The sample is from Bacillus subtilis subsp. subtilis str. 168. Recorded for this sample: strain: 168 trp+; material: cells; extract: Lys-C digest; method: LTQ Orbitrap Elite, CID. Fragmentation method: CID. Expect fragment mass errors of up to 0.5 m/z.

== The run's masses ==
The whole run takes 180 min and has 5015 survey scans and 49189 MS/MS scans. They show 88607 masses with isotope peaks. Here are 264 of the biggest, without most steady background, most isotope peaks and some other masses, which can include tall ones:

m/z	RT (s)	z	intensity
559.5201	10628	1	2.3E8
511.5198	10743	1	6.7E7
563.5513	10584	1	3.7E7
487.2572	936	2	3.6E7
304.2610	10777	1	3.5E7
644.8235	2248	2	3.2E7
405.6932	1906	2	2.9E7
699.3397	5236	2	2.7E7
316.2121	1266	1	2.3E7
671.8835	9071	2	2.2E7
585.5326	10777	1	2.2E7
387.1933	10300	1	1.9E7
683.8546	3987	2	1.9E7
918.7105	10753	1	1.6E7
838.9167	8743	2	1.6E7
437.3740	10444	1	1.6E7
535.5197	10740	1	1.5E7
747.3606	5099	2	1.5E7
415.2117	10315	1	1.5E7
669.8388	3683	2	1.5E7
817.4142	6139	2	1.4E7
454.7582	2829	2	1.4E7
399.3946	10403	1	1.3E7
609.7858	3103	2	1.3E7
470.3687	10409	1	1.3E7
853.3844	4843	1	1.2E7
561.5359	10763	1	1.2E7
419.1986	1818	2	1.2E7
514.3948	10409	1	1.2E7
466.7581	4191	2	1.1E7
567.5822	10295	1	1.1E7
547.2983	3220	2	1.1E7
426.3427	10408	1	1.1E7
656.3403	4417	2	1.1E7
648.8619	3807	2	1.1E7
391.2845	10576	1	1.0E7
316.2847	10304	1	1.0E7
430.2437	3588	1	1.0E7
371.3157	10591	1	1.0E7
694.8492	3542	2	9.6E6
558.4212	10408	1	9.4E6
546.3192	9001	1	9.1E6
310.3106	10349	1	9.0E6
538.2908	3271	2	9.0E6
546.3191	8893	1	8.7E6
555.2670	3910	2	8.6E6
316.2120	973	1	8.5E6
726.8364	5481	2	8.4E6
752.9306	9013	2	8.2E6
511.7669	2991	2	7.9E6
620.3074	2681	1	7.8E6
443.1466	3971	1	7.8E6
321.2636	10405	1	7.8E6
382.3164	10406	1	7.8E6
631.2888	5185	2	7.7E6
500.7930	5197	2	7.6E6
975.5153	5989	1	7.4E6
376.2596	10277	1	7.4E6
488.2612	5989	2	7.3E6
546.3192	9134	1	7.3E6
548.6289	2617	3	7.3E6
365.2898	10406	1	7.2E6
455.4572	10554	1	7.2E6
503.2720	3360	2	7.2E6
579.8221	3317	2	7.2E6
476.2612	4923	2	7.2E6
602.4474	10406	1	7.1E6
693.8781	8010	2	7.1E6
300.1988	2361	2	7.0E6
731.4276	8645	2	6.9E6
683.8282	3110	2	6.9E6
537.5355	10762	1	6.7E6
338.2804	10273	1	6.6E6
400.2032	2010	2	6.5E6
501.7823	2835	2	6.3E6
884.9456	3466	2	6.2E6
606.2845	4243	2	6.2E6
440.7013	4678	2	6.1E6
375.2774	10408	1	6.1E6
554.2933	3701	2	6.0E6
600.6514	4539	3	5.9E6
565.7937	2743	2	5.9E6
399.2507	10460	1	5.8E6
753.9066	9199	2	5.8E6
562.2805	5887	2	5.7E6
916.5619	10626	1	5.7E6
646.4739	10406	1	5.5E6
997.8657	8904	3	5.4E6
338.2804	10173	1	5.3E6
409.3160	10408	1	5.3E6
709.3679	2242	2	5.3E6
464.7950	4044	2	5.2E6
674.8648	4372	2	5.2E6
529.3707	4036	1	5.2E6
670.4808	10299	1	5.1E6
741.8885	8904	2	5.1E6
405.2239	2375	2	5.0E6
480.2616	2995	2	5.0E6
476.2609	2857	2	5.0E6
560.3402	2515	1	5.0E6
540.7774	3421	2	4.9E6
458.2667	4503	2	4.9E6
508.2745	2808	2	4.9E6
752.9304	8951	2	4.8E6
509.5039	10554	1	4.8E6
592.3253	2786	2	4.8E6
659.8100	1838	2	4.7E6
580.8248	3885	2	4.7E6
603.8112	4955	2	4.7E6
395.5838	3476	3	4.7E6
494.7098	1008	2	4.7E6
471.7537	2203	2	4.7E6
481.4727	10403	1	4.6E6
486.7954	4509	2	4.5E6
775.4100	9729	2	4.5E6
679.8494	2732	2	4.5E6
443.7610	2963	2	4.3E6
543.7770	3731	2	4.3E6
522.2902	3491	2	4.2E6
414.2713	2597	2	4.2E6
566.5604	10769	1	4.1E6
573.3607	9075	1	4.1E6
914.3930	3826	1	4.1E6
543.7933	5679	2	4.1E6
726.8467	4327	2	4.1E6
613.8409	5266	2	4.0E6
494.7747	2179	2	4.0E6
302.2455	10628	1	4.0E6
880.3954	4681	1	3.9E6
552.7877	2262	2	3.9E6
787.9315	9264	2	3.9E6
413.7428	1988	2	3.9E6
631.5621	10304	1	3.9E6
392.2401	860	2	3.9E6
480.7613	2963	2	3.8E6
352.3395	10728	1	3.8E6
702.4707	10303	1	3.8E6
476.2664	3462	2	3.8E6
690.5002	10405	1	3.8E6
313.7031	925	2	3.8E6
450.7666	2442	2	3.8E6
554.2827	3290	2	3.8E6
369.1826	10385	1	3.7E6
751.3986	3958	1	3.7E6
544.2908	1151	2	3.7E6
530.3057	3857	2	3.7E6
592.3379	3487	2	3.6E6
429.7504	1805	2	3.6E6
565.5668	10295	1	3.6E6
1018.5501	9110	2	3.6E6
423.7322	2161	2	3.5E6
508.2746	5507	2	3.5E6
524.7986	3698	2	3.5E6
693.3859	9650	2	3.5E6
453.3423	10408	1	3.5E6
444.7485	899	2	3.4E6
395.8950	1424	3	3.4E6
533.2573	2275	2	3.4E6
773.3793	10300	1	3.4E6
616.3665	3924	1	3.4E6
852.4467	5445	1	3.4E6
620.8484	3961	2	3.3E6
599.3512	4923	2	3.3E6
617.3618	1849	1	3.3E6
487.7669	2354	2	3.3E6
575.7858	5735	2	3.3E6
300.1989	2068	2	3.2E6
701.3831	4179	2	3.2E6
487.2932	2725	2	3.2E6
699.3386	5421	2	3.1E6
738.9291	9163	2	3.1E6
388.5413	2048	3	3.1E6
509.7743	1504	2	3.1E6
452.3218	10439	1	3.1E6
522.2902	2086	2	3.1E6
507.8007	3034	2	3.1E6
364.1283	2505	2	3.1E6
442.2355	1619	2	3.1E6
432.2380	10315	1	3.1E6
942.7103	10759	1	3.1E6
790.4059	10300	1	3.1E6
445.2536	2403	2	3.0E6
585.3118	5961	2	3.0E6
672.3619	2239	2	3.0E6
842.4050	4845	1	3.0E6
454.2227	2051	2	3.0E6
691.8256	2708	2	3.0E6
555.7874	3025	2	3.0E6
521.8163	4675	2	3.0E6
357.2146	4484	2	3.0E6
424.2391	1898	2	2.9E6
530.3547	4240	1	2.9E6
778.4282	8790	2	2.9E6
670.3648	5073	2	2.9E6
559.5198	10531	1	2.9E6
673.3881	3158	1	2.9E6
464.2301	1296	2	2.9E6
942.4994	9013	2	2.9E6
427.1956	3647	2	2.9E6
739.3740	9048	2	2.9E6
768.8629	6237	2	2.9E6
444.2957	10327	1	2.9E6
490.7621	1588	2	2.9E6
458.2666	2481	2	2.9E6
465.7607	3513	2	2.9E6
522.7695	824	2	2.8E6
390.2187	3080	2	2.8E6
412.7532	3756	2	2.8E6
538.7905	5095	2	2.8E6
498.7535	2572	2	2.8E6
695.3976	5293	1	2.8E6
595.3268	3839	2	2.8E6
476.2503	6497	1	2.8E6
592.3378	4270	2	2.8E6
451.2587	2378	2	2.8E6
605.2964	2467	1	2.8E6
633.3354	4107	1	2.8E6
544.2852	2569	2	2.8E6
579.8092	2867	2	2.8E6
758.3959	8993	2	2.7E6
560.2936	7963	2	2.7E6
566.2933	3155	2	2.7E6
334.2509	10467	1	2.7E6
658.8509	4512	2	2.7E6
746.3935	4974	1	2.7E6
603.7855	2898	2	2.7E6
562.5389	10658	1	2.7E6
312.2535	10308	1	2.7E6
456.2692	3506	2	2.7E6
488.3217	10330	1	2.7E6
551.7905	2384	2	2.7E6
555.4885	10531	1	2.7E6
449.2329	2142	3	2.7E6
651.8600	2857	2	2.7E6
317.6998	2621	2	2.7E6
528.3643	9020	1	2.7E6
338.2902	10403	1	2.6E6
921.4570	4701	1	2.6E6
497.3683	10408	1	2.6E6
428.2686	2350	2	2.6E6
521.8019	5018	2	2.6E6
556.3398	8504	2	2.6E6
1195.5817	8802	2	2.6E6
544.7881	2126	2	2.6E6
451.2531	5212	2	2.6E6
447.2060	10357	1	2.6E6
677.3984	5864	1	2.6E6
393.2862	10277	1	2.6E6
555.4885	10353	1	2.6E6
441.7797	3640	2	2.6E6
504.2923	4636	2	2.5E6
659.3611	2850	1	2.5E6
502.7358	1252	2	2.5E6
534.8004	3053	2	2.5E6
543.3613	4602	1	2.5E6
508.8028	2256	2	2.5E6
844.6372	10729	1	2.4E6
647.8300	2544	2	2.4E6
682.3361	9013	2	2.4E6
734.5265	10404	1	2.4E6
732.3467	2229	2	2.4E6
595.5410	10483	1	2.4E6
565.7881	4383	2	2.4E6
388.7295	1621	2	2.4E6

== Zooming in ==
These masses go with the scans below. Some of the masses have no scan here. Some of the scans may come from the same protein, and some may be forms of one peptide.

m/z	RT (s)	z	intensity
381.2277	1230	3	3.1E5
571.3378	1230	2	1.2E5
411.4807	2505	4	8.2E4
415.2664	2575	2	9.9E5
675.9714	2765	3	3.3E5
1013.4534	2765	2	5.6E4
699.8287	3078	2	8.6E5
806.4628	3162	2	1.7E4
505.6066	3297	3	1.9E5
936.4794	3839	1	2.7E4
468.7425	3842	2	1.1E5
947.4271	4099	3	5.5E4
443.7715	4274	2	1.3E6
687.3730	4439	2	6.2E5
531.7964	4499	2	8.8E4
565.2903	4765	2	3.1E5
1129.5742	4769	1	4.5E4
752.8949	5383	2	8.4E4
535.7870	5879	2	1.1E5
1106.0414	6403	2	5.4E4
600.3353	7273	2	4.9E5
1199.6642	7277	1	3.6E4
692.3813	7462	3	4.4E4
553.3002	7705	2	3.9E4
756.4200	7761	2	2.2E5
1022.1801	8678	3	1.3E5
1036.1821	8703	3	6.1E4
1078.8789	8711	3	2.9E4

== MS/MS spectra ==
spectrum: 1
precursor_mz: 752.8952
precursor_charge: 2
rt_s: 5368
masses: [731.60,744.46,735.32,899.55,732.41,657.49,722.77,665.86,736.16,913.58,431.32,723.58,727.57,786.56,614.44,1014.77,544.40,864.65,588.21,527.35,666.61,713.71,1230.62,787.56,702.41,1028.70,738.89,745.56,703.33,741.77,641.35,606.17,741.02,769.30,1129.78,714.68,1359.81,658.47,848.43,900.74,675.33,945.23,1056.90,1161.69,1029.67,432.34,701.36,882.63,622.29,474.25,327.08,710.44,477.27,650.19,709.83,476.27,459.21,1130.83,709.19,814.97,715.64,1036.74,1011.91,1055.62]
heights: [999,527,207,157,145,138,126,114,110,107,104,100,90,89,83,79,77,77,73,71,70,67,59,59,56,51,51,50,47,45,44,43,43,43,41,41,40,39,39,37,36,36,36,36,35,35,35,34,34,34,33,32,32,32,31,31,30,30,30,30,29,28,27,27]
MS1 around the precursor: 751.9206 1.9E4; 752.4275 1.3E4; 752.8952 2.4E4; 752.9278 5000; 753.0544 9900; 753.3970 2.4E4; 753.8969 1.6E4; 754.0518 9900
Ion assignments: [(431.32, "y3"), (544.40, "y4"), (657.49, "y5"), (786.56, "y6"), (899.55, "y7"), (1028.70, "y8"), (1129.78, "y9"), (665.86, "y11²⁺"), (477.27, "b4"), (606.17, "b5"), (848.43, "b7"), (1230.62, "b10"), (527.35, "y4-NH3"), (882.63, "y7-NH3"), (459.21, "b4-H2O"), (588.21, "b5-H2O"), (701.36, "b6-H2O"), (702.41, "b6-NH3"), (432.34, "y3 isotope"), (658.47, "y5 isotope"), (787.56, "y6 isotope"), (900.74, "y7 isotope"), (1029.67, "y8 isotope"), (1130.83, "y9 isotope")]
Best match: [Carbamyl]-MSNTELELLRQK (0.85)
From: Protein AroA(G) (aroA, P39912)

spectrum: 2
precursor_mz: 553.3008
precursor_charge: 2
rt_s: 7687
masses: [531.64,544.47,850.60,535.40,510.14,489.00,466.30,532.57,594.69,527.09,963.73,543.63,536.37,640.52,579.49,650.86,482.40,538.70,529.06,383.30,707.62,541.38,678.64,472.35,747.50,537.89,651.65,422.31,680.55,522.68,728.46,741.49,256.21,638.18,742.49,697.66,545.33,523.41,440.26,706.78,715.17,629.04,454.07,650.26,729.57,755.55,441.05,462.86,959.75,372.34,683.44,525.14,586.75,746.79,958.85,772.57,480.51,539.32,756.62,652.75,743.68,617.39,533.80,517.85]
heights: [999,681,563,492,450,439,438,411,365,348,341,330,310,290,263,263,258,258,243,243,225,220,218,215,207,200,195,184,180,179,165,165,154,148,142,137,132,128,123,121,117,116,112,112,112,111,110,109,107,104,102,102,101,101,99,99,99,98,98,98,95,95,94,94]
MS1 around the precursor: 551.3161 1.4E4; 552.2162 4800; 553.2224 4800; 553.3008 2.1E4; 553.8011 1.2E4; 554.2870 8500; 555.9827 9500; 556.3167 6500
Ion assignments: [(466.30, "y4"), (579.49, "y5"), (678.64, "y6"), (850.60, "y8"), (963.73, "y9"), (256.21, "b2"), (640.52, "b6"), (741.49, "b7"), (959.75, "b9"), (544.47, "prec-H2O²⁺")]
Best match: [Carbamyl]-VLGDVITMSK (0.80)
From: RsbT antagonist protein RsbS (rsbS, P42410), if the peptide is right

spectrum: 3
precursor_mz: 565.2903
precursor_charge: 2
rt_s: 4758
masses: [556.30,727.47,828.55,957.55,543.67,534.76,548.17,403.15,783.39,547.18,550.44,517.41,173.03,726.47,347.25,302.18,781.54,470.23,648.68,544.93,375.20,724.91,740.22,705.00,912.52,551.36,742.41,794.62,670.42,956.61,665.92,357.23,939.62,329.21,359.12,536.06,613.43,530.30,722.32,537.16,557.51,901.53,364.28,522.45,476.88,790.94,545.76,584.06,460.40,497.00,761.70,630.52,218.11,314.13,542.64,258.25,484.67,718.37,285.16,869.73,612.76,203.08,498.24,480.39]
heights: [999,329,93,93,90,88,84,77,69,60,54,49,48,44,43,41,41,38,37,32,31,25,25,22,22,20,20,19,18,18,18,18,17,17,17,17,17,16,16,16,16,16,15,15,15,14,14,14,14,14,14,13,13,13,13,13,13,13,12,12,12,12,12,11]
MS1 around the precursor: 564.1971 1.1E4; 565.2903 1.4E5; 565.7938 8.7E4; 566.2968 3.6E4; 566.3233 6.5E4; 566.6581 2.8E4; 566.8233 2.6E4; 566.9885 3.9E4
Ion assignments: [(347.25, "y3"), (517.41, "y5"), (727.47, "y7"), (828.55, "y8"), (957.55, "y9"), (173.03, "b1"), (302.18, "b2"), (403.15, "b3"), (783.39, "b7"), (912.52, "b8"), (375.20, "a3"), (556.30, "prec-H2O²⁺")]
Best match: [Carbamyl]-EETPLGLEAK (0.90)
From: Adenylate kinase (adk, P16304)

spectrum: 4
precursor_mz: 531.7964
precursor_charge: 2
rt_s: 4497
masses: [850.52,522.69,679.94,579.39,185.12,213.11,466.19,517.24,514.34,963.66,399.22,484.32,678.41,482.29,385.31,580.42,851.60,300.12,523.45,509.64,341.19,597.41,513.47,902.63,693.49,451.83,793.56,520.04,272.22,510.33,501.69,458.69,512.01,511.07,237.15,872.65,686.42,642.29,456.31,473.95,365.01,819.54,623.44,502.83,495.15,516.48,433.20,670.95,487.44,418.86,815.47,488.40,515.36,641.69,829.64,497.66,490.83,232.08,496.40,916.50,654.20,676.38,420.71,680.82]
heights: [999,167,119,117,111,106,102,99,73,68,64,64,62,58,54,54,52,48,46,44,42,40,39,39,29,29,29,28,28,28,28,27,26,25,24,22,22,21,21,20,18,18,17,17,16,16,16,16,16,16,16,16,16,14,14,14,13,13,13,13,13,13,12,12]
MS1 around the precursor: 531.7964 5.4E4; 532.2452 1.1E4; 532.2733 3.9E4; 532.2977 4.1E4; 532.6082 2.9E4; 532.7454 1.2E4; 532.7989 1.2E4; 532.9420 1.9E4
Ion assignments: [(466.19, "y4"), (579.39, "y5"), (678.41, "y6"), (793.56, "y7"), (850.52, "y8"), (963.66, "y9"), (482.29, "y9²⁺"), (213.11, "b2"), (385.31, "b4"), (484.32, "b5"), (597.41, "b6"), (185.12, "a2"), (456.31, "a5"), (522.69, "prec-H2O²⁺"), (580.42, "y5 isotope"), (851.60, "y8 isotope")]
Best match: VLGDVITMSK (0.99)
From: RsbT antagonist protein RsbS (rsbS, P42410)

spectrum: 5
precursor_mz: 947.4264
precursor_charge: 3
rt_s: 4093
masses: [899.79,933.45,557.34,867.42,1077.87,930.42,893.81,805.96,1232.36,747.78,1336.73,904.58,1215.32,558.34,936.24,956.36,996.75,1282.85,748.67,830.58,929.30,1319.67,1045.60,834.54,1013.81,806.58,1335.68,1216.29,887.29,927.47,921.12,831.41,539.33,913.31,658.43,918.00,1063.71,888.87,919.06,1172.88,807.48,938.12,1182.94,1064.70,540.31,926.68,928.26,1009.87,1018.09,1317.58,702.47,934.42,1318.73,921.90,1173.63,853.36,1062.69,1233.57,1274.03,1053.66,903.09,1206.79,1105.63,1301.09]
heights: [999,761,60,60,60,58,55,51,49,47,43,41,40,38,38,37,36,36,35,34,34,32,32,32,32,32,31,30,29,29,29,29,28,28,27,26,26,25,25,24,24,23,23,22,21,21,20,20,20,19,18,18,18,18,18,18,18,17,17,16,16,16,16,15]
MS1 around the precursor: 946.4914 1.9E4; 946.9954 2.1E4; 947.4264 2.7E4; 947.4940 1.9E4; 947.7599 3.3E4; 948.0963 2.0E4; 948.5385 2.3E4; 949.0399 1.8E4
Ion assignments: [(834.54, "y14²⁺"), (927.47, "y16²⁺"), (899.79, "y24³⁺"), (930.42, "b8")]
Best match: [Carbamyl]-TPGIC[Carbamidomethyl]DKDGGELYQRADDNEETVSK (0.35)
From: Adenylate kinase (adk, P16304), if the peptide is right

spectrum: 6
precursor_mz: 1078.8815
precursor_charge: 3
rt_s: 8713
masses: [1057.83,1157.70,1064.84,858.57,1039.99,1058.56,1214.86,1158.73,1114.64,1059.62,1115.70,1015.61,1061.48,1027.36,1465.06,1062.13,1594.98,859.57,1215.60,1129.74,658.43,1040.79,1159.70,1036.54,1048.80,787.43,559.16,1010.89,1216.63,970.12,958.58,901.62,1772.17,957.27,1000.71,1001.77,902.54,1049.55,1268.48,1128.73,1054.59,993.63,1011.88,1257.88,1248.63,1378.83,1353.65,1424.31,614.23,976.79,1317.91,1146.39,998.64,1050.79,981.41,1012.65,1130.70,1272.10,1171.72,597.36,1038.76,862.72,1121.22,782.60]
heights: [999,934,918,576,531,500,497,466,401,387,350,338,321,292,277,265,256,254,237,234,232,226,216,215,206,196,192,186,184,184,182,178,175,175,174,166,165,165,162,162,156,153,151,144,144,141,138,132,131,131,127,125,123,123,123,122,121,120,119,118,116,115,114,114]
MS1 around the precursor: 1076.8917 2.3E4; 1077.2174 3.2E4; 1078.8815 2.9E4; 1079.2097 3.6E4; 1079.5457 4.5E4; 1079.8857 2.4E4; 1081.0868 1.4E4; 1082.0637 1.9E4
Ion assignments: nothing assigned
Best match: unidentified

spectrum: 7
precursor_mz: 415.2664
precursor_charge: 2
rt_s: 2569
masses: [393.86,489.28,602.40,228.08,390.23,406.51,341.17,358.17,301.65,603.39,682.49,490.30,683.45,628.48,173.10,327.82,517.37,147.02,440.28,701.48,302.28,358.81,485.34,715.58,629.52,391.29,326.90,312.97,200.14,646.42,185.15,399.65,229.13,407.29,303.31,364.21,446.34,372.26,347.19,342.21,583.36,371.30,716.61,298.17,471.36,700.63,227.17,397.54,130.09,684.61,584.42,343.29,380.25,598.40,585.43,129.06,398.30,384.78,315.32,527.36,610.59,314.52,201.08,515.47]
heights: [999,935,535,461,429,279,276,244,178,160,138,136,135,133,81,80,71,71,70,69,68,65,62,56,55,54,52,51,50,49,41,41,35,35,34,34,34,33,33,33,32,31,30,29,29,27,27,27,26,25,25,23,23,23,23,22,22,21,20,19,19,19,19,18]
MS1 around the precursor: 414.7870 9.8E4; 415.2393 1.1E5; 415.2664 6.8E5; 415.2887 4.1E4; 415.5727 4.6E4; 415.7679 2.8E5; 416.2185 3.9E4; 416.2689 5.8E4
Ion assignments: [(147.02, "y1"), (390.23, "y3"), (489.28, "y4"), (602.40, "y5"), (301.65, "y5²⁺"), (358.17, "y6²⁺"), (228.08, "b2"), (341.17, "b3"), (440.28, "b4"), (527.36, "b5"), (683.45, "b6"), (129.06, "y1-H2O"), (130.09, "y1-NH3"), (372.26, "y3-H2O"), (471.36, "y4-H2O"), (200.14, "a2"), (406.51, "prec-H2O²⁺"), (391.29, "y3 isotope"), (490.30, "y4 isotope"), (603.39, "y5 isotope"), (684.61, "b6 isotope")]
Best match: [Carbamyl]-ALLVSRK (0.90)
From: Protein AroA(G) (aroA, P39912)

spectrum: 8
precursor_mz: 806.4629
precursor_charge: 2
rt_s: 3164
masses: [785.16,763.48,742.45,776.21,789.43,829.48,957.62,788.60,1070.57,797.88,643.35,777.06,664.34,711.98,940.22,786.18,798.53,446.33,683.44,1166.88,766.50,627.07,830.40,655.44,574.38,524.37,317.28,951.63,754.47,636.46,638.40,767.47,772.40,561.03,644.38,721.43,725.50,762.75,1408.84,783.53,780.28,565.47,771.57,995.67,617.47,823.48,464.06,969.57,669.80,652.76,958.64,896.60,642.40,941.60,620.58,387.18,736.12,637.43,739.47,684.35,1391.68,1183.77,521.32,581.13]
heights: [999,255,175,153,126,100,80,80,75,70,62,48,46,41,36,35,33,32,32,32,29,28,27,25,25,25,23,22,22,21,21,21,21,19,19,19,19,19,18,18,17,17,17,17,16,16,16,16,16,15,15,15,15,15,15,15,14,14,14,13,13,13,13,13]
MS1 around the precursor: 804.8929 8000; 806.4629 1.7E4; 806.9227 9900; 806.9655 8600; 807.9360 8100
Ion assignments: [(317.28, "y3"), (446.33, "y4"), (636.46, "y11²⁺"), (683.44, "b6"), (1166.88, "b10"), (655.44, "a6"), (684.35, "b6 isotope")]
Best match: LINERGNVVK[Carbamyl]EIGK (0.35)
From: Protein AroA(G) (aroA, P39912), if the peptide is right

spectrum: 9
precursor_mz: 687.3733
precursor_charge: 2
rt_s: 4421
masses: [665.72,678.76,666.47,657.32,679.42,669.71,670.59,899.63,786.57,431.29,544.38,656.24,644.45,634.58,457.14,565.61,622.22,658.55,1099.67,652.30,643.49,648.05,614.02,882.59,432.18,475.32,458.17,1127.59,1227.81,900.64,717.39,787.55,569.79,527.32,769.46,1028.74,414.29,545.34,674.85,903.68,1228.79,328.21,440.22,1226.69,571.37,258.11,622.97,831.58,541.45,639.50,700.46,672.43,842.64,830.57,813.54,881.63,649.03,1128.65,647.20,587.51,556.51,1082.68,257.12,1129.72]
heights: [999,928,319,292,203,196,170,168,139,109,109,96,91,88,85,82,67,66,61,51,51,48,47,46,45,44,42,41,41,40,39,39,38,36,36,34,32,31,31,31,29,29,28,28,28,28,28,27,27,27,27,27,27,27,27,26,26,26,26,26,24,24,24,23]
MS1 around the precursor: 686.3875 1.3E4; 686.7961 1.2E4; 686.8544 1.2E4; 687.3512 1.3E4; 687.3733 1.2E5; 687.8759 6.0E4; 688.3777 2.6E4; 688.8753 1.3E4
Compared with scan 1, this peptide measures about 131.04 Da lighter. Shared peaks include that scan's y3, y4, y5, y6, y7 and y8. Moved by the same mass: that scan's b5 to 475.32 (b4 here), b7 to 717.39 (b6 here), b10 to 1099.67 (b9 here).
Ion assignments: [(431.29, "y3"), (544.38, "y4"), (657.32, "y5"), (786.57, "y6"), (899.63, "y7"), (1028.74, "y8"), (565.61, "y9²⁺"), (475.32, "b4"), (717.39, "b6"), (830.57, "b7"), (1099.67, "b9"), (1227.81, "b10"), (257.12, "y2-H2O"), (258.11, "y2-NH3"), (414.29, "y3-NH3"), (527.32, "y4-NH3"), (639.50, "y5-H2O"), (769.46, "y6-NH3"), (881.63, "y7-H2O"), (882.59, "y7-NH3"), (1226.69, "y10-NH3"), (328.21, "b3-H2O"), (457.14, "b4-H2O"), (571.37, "b5-NH3"), (1082.68, "b9-NH3"), (678.76, "prec-H2O²⁺"), (545.34, "y4 isotope"), (787.55, "y6 isotope"), (900.64, "y7 isotope"), (1228.79, "b10 isotope")]
Best match: [Carbamyl]-SNTELELLRQK (0.85)
From: Protein AroA(G) (aroA, P39912)

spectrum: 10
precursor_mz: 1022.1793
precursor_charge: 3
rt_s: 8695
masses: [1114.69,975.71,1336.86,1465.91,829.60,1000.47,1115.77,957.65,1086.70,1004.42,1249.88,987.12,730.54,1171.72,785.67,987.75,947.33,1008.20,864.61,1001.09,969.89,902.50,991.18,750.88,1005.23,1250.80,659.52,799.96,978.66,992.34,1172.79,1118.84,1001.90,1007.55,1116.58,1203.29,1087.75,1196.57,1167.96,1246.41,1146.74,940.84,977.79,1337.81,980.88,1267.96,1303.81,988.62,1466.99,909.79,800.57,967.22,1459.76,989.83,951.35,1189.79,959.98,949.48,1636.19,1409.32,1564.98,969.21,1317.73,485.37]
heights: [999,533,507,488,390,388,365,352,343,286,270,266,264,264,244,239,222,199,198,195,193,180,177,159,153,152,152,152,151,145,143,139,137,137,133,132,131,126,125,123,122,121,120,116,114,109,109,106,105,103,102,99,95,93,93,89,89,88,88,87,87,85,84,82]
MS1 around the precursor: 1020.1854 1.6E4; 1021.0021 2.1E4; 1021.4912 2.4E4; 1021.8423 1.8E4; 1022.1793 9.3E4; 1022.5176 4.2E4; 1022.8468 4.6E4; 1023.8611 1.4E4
Ion assignments: [(659.52, "y7"), (730.54, "y8"), (829.60, "y9"), (957.65, "y10"), (1086.70, "y11"), (1249.88, "y12"), (1336.86, "y13"), (1465.91, "y14"), (1564.98, "y15"), (947.33, "y18²⁺"), (975.71, "y19²⁺"), (750.88, "b14²⁺"), (800.57, "b15²⁺"), (1118.84, "b20²⁺"), (1317.73, "b24²⁺"), (1459.76, "b28²⁺"), (1250.80, "y12 isotope"), (1337.81, "y13 isotope"), (1466.99, "y14 isotope")]
Best match: IGDGEQRFIVGPC[Carbamidomethyl]AVESYEQVAEVAAAAK (0.85)
From: Protein AroA(G) (aroA, P39912) (or a close relative)

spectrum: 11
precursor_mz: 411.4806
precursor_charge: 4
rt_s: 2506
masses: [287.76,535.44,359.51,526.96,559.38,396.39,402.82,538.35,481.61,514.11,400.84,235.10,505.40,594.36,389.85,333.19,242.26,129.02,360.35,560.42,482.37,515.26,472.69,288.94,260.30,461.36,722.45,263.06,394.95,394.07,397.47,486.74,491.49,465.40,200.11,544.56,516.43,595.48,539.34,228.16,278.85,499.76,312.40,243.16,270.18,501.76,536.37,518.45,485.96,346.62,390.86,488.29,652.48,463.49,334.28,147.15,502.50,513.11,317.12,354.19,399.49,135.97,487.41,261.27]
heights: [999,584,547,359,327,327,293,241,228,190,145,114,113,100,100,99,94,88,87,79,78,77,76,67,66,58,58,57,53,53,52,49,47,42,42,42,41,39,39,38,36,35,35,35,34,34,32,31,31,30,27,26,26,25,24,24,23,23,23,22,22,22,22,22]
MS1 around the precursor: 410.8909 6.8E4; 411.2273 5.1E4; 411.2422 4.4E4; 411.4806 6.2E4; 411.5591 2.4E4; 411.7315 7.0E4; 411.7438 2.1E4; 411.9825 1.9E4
Ion assignments: nothing assigned
Best match: no peptide assigned

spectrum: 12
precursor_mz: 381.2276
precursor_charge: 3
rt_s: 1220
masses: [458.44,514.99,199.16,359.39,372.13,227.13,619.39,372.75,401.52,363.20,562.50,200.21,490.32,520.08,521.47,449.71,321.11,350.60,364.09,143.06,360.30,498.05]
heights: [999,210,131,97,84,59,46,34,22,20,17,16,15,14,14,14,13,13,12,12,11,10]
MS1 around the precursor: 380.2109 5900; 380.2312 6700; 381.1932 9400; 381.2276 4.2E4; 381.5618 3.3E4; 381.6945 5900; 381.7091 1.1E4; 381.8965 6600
Ion assignments: [(401.52, "y7²⁺"), (458.44, "y8²⁺"), (514.99, "y9²⁺"), (227.13, "b2"), (199.16, "a2")]
Best match: LINERGNVVK (0.90)
From: Protein AroA(G) (aroA, P39912)

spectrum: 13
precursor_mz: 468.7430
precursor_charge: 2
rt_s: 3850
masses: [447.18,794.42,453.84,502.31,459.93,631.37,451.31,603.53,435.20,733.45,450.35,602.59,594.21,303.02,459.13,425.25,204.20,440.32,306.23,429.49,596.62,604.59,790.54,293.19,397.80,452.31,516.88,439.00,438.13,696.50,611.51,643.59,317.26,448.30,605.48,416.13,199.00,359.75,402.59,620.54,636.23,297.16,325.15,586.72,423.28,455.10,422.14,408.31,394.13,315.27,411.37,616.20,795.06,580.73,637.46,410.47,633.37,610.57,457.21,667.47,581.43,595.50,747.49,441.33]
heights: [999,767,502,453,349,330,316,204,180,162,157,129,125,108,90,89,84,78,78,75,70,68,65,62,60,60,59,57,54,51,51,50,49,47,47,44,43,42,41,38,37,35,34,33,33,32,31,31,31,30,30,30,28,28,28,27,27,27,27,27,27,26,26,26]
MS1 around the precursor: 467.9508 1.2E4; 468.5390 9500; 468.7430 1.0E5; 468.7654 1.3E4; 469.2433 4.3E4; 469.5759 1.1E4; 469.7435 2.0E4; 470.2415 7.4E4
Ion assignments: [(204.20, "y2"), (317.26, "y3"), (502.31, "y5"), (631.37, "y6"), (794.42, "y7"), (306.23, "b2"), (435.20, "b3"), (733.45, "b6"), (790.54, "b7"), (459.93, "prec-H2O²⁺")]
Best match: [Carbamyl]-VYEGQLGK (0.90)
From: Putative dipeptidase YtjP (ytjP, O34944)

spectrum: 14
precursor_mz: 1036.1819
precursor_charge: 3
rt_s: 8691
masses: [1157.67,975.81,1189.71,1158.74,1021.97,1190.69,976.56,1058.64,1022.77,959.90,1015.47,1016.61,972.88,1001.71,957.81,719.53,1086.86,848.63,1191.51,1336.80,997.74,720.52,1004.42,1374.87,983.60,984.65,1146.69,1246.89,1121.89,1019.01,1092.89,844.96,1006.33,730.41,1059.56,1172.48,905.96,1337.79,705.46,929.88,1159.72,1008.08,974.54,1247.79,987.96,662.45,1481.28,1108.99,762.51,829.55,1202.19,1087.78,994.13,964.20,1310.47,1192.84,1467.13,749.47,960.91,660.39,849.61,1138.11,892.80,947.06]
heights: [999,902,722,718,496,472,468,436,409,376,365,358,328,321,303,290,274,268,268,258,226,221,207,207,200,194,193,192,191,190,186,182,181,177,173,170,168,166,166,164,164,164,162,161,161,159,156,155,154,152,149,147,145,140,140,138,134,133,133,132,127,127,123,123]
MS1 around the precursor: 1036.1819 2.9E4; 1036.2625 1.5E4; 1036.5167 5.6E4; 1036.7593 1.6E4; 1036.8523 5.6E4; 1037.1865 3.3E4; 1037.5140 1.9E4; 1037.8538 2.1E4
Ion assignments: [(730.41, "y8"), (829.55, "y9"), (957.81, "y10"), (1336.80, "y13"), (947.06, "y18²⁺"), (975.81, "y19²⁺"), (1058.64, "b9"), (1157.67, "b10"), (929.88, "b17²⁺"), (1059.56, "b9 isotope"), (1158.74, "b10 isotope"), (1337.79, "y13 isotope")]
Best match: [Carbamyl]-IGDGQQRFIVGPC[Carbamidomethyl]AVESYEQVAEVAAAAK (0.30)
From: Protein AroA(G) (aroA, P39912), if the peptide is right

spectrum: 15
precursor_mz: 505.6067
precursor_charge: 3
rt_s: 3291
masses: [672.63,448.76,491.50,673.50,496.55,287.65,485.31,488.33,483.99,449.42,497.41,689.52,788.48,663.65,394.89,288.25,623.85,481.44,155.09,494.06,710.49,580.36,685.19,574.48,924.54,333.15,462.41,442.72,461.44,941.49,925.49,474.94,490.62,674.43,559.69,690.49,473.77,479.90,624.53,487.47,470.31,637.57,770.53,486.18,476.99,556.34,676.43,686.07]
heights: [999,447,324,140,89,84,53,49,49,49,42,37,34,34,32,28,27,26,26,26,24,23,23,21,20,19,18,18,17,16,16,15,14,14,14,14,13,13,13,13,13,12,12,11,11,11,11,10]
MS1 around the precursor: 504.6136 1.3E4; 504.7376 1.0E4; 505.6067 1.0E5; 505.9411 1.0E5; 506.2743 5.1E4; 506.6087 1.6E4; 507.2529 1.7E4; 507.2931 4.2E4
Ion assignments: [(574.48, "y5"), (287.65, "y5²⁺"), (689.52, "y6"), (788.48, "y7"), (394.89, "y7²⁺"), (623.85, "y11²⁺"), (672.63, "y12²⁺"), (448.76, "y12³⁺"), (685.19, "b12²⁺"), (663.65, "y12-H2O²⁺"), (710.49, "b6-NH3"), (924.54, "b8-NH3"), (485.31, "a4"), (690.49, "y6 isotope")]
Best match: [Carbamyl]-KPEDTIVDIKGEK (0.75); alternatively K[Carbamyl]PEDTIVDIKGEK (0.15)
From: Protein AroA(G) (aroA, P39912)

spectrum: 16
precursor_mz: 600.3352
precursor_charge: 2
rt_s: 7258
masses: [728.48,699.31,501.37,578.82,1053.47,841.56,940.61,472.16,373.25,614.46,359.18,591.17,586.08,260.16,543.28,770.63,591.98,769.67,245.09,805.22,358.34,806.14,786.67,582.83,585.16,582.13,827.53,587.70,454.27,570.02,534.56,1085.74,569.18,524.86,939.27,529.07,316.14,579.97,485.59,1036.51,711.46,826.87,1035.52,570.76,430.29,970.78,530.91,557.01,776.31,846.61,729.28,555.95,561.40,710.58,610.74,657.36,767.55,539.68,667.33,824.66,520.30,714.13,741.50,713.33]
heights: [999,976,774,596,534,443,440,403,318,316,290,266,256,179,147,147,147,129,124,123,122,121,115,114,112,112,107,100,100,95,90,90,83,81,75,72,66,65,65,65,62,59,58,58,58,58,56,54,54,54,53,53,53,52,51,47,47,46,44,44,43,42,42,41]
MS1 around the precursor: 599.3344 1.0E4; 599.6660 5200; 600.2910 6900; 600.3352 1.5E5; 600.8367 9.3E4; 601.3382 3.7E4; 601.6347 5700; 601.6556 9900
Ion assignments: [(260.16, "y2"), (373.25, "y3"), (501.37, "y4"), (614.46, "y5"), (728.48, "y6"), (841.56, "y7"), (1085.74, "y9"), (543.28, "y9²⁺"), (359.18, "b3"), (472.16, "b4"), (699.31, "b6"), (827.53, "b7"), (940.61, "b8"), (1053.47, "b9"), (711.46, "y6-NH3"), (454.27, "b4-H2O"), (569.18, "b5-NH3"), (1035.52, "b9-H2O"), (1036.51, "b9-NH3"), (591.17, "prec-H2O²⁺"), (729.28, "y6 isotope")]
Best match: [Carbamyl]-ADELNLQILK (0.90)
From: Protein AroA(G) (aroA, P39912)

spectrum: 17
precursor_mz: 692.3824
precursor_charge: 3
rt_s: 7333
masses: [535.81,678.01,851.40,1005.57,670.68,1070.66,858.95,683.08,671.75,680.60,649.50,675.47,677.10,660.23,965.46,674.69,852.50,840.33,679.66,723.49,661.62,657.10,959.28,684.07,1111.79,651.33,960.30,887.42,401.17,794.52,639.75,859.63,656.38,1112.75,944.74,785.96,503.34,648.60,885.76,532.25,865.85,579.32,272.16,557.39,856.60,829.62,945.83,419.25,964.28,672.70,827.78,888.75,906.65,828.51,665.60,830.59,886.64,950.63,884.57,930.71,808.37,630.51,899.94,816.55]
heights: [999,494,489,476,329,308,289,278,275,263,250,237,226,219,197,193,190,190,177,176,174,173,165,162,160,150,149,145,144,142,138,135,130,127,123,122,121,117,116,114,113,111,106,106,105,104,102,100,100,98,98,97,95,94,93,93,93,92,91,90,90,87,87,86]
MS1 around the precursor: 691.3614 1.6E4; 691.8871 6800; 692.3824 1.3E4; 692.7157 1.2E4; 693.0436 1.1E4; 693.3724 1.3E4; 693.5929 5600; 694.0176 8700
Ion assignments: [(630.51, "y6"), (1070.66, "y10"), (535.81, "y10²⁺"), (856.60, "y16²⁺"), (1005.57, "b9"), (503.34, "b9²⁺"), (723.49, "b13²⁺"), (858.95, "b16²⁺"), (906.65, "b8 or b17-H2O²⁺")]
Best match: SYIDKGELVPDEVTIGIVK (0.90)
From: Adenylate kinase (adk, P16304)

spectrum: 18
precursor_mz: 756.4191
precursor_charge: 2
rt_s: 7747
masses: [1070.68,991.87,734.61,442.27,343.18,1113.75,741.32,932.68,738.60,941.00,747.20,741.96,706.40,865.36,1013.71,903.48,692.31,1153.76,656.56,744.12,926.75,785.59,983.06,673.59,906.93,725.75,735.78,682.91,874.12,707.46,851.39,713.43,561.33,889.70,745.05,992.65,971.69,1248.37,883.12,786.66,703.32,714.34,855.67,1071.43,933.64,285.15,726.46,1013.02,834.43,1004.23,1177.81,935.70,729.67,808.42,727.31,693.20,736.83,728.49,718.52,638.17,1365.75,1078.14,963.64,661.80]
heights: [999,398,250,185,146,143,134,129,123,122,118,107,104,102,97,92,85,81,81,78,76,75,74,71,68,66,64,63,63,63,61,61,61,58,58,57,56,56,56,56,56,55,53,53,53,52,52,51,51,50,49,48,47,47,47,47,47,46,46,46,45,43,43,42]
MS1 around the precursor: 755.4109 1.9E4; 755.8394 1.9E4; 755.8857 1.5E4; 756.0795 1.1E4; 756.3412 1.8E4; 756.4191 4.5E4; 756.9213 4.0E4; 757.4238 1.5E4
Ion assignments: [(1070.68, "y10"), (706.40, "y13²⁺"), (343.18, "b3"), (442.27, "b4"), (1153.76, "b11"), (1365.75, "b13")]
Best match: [Carbamyl]-GELVPDEVTIGIVK (0.85)
From: Adenylate kinase (adk, P16304)

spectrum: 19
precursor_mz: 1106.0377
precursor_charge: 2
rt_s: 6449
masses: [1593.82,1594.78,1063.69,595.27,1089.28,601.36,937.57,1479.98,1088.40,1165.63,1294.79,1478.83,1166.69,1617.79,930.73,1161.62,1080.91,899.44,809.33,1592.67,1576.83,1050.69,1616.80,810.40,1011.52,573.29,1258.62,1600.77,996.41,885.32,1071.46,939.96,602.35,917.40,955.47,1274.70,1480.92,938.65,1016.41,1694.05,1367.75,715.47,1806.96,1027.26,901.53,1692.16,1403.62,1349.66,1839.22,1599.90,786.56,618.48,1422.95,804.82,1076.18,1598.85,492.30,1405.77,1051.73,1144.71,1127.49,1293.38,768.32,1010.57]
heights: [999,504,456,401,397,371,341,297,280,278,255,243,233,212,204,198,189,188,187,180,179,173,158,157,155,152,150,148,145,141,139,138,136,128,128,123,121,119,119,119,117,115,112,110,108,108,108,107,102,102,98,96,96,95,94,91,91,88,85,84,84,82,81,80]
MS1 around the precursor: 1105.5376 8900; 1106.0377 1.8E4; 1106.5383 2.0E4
Ion assignments: [(595.27, "y5"), (937.57, "y8"), (1050.69, "y9"), (1165.63, "y10"), (1294.79, "y11"), (1593.82, "y14"), (1806.96, "y16"), (618.48, "b6"), (917.40, "b9"), (1161.62, "b11"), (1274.70, "b12"), (1616.80, "b15"), (1405.77, "y12-NH3"), (1576.83, "y14-NH3"), (601.36, "b6-NH3"), (715.47, "b7-NH3"), (899.44, "b9-H2O"), (1598.85, "b15-H2O"), (1599.90, "b15-NH3"), (602.35, "b6-NH3 isotope"), (938.65, "y8 isotope"), (1051.73, "y9 isotope"), (1166.69, "y10 isotope"), (1594.78, "y14 isotope")]
Best match: GYLANVNGQQ[Deamidated]DIQDVYADVK (0.65); alternatively GYLANVN[Deamidated]GQQDIQDVYADVK (0.15)
From: Adenylate kinase (adk, P16304)

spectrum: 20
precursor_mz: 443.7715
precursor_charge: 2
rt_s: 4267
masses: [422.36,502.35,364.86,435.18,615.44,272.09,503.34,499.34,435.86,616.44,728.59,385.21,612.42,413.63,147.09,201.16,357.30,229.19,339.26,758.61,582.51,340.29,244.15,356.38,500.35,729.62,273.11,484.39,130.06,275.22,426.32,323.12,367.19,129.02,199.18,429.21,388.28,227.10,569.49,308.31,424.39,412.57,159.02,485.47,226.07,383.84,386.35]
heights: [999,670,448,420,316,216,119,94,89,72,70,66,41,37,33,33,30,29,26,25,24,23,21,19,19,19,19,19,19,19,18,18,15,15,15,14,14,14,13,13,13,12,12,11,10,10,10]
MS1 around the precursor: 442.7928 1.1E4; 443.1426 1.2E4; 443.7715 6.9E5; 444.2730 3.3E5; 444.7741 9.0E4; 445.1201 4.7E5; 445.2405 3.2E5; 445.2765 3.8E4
Ion assignments: [(147.09, "y1"), (502.35, "y5"), (615.44, "y6"), (728.59, "y7"), (364.86, "y7²⁺"), (272.09, "b2"), (385.21, "b3"), (499.34, "b5"), (612.42, "b6"), (244.15, "a2"), (357.30, "a3"), (435.18, "prec-H2O²⁺"), (386.35, "b3 isotope"), (500.35, "b5 isotope"), (503.34, "y5 isotope"), (616.44, "y6 isotope"), (729.62, "y7 isotope")]
Best match: [Carbamyl]-DLLGGLKK (0.90)
From: Adenylate kinase (adk, P16304)

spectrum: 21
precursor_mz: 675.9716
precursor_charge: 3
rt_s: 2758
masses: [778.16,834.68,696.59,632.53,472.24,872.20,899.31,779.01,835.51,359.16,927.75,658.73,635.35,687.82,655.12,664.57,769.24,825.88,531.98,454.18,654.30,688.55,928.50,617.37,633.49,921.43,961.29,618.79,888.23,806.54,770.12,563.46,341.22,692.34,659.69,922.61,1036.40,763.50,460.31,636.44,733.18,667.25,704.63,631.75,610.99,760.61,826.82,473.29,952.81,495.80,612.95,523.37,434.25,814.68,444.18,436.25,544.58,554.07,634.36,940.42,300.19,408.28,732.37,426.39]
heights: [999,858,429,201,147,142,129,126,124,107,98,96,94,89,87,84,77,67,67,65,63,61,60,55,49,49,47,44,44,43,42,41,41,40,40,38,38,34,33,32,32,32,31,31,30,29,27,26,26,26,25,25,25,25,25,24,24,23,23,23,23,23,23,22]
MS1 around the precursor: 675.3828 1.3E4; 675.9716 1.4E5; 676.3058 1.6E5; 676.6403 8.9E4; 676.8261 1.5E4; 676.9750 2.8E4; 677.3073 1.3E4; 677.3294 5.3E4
Ion assignments: [(434.25, "y4"), (563.46, "y5"), (692.34, "y6"), (806.54, "y7"), (921.43, "y8"), (1036.40, "y9"), (632.53, "y11²⁺"), (696.59, "y12²⁺"), (778.16, "y13²⁺"), (834.68, "y14²⁺"), (899.31, "y15²⁺"), (927.75, "y16²⁺"), (359.16, "b4"), (472.24, "b5"), (635.35, "b6"), (763.50, "b7"), (495.80, "b9²⁺"), (732.37, "b13²⁺"), (454.18, "b5-H2O"), (658.73, "b12-H2O²⁺"), (687.82, "y12-NH3²⁺ or y12-H2O²⁺"), (473.29, "b5 isotope"), (636.44, "b6 isotope")]
Best match: DGGELYQRADDNEETVSK (0.99)
From: Adenylate kinase (adk, P16304)

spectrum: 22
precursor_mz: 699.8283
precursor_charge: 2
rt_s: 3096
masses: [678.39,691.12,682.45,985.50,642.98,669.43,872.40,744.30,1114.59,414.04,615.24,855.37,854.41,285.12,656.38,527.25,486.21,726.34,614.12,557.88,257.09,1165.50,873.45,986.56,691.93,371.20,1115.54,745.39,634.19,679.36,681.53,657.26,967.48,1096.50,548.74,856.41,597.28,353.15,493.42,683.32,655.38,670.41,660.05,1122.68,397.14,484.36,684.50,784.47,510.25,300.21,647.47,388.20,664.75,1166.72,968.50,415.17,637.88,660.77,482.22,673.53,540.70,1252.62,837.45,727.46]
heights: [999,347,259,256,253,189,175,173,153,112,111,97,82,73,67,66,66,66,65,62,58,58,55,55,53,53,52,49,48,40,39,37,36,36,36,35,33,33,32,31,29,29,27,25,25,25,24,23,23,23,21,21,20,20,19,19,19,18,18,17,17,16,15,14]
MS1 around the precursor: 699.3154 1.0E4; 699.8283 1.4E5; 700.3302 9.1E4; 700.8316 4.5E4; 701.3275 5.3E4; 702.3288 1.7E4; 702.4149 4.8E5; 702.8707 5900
Ion assignments: [(371.20, "y3"), (486.21, "y4"), (615.24, "y5"), (744.30, "y6"), (872.40, "y7"), (985.50, "y8"), (1114.59, "y9"), (557.88, "y9²⁺"), (642.98, "y11²⁺"), (285.12, "b3"), (414.04, "b4"), (527.25, "b5"), (655.38, "b6"), (784.47, "b7"), (1165.50, "b10"), (1252.62, "b11"), (353.15, "y3-H2O"), (597.28, "y5-H2O"), (726.34, "y6-H2O"), (854.41, "y7-H2O"), (855.37, "y7-NH3"), (967.48, "y8-H2O"), (1096.50, "y9-H2O"), (510.25, "b5-NH3"), (257.09, "a3"), (691.12, "prec-H2O²⁺"), (415.17, "b4 isotope"), (727.46, "y6-H2O isotope"), (745.39, "y6 isotope"), (856.41, "y7-NH3 isotope"), (873.45, "y7 isotope"), (986.56, "y8 isotope"), (1115.54, "y9 isotope")]
Best match: [Carbamyl]-AGLELQEEDHSK (0.85)
From: Protein AroA(G) (aroA, P39912)

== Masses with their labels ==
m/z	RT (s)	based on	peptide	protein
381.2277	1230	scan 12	LINERGNVVK	aroA
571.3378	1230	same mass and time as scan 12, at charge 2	LINERGNVVK	aroA
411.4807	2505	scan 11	unlabelled	-
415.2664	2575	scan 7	[Carbamyl]-ALLVSRK	aroA
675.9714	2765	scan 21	DGGELYQRADDNEETVSK	adk
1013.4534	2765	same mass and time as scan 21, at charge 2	DGGELYQRADDNEETVSK	adk
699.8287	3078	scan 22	[Carbamyl]-AGLELQEEDHSK	aroA
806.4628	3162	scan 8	LINERGNVVK[Carbamyl]EIGK (only a guess)	aroA, if the peptide is right
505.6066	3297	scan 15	[Carbamyl]-KPEDTIVDIKGEK (site uncertain)	aroA
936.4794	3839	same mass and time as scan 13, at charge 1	[Carbamyl]-VYEGQLGK	ytjP
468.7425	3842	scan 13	[Carbamyl]-VYEGQLGK	ytjP
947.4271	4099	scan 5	[Carbamyl]-TPGIC[Carbamidomethyl]DKDGGELYQRADDNEETVSK (only a guess)	adk, if the peptide is right
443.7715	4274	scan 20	[Carbamyl]-DLLGGLKK	adk
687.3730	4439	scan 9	[Carbamyl]-SNTELELLRQK	aroA
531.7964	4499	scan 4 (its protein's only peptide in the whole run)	VLGDVITMSK	rsbS (rests on one peptide)
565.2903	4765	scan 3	[Carbamyl]-EETPLGLEAK	adk
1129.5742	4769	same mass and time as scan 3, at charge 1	[Carbamyl]-EETPLGLEAK	adk
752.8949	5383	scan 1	[Carbamyl]-MSNTELELLRQK	aroA
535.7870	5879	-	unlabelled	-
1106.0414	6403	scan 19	GYLANVNGQQ[Deamidated]DIQDVYADVK (site uncertain)	adk
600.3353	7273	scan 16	[Carbamyl]-ADELNLQILK	aroA
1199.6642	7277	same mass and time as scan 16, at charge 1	[Carbamyl]-ADELNLQILK	aroA
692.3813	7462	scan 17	SYIDKGELVPDEVTIGIVK	adk
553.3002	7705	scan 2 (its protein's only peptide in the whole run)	[Carbamyl]-VLGDVITMSK (uncertain)	rsbS, if the peptide is right (rests on one peptide)
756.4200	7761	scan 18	[Carbamyl]-GELVPDEVTIGIVK	adk
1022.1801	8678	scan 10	IGDGEQRFIVGPC[Carbamidomethyl]AVESYEQVAEVAAAAK	aroA (or a close relative)
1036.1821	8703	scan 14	[Carbamyl]-IGDGQQRFIVGPC[Carbamidomethyl]AVESYEQVAEVAAAAK (only a guess)	aroA, if the peptide is right
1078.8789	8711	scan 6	unlabelled	-

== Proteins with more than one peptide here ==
- Scans 1, 7, 9, 10, 12, 15, 16 and 22: 8 peptides of Protein AroA(G) (aroA, P39912). These scans cover residues 1-32, 81-99 and 101-142 of its 358 residues. 1 of the peptides could also come from a close relative. Scans 8 and 14 may belong here too.
- Scans 3, 17, 18, 19, 20 and 21: 6 peptides of Adenylate kinase (adk, P16304). These scans cover residues 41-69, 153-170 and 190-217 of its 217 residues. Scan 5 may belong here too.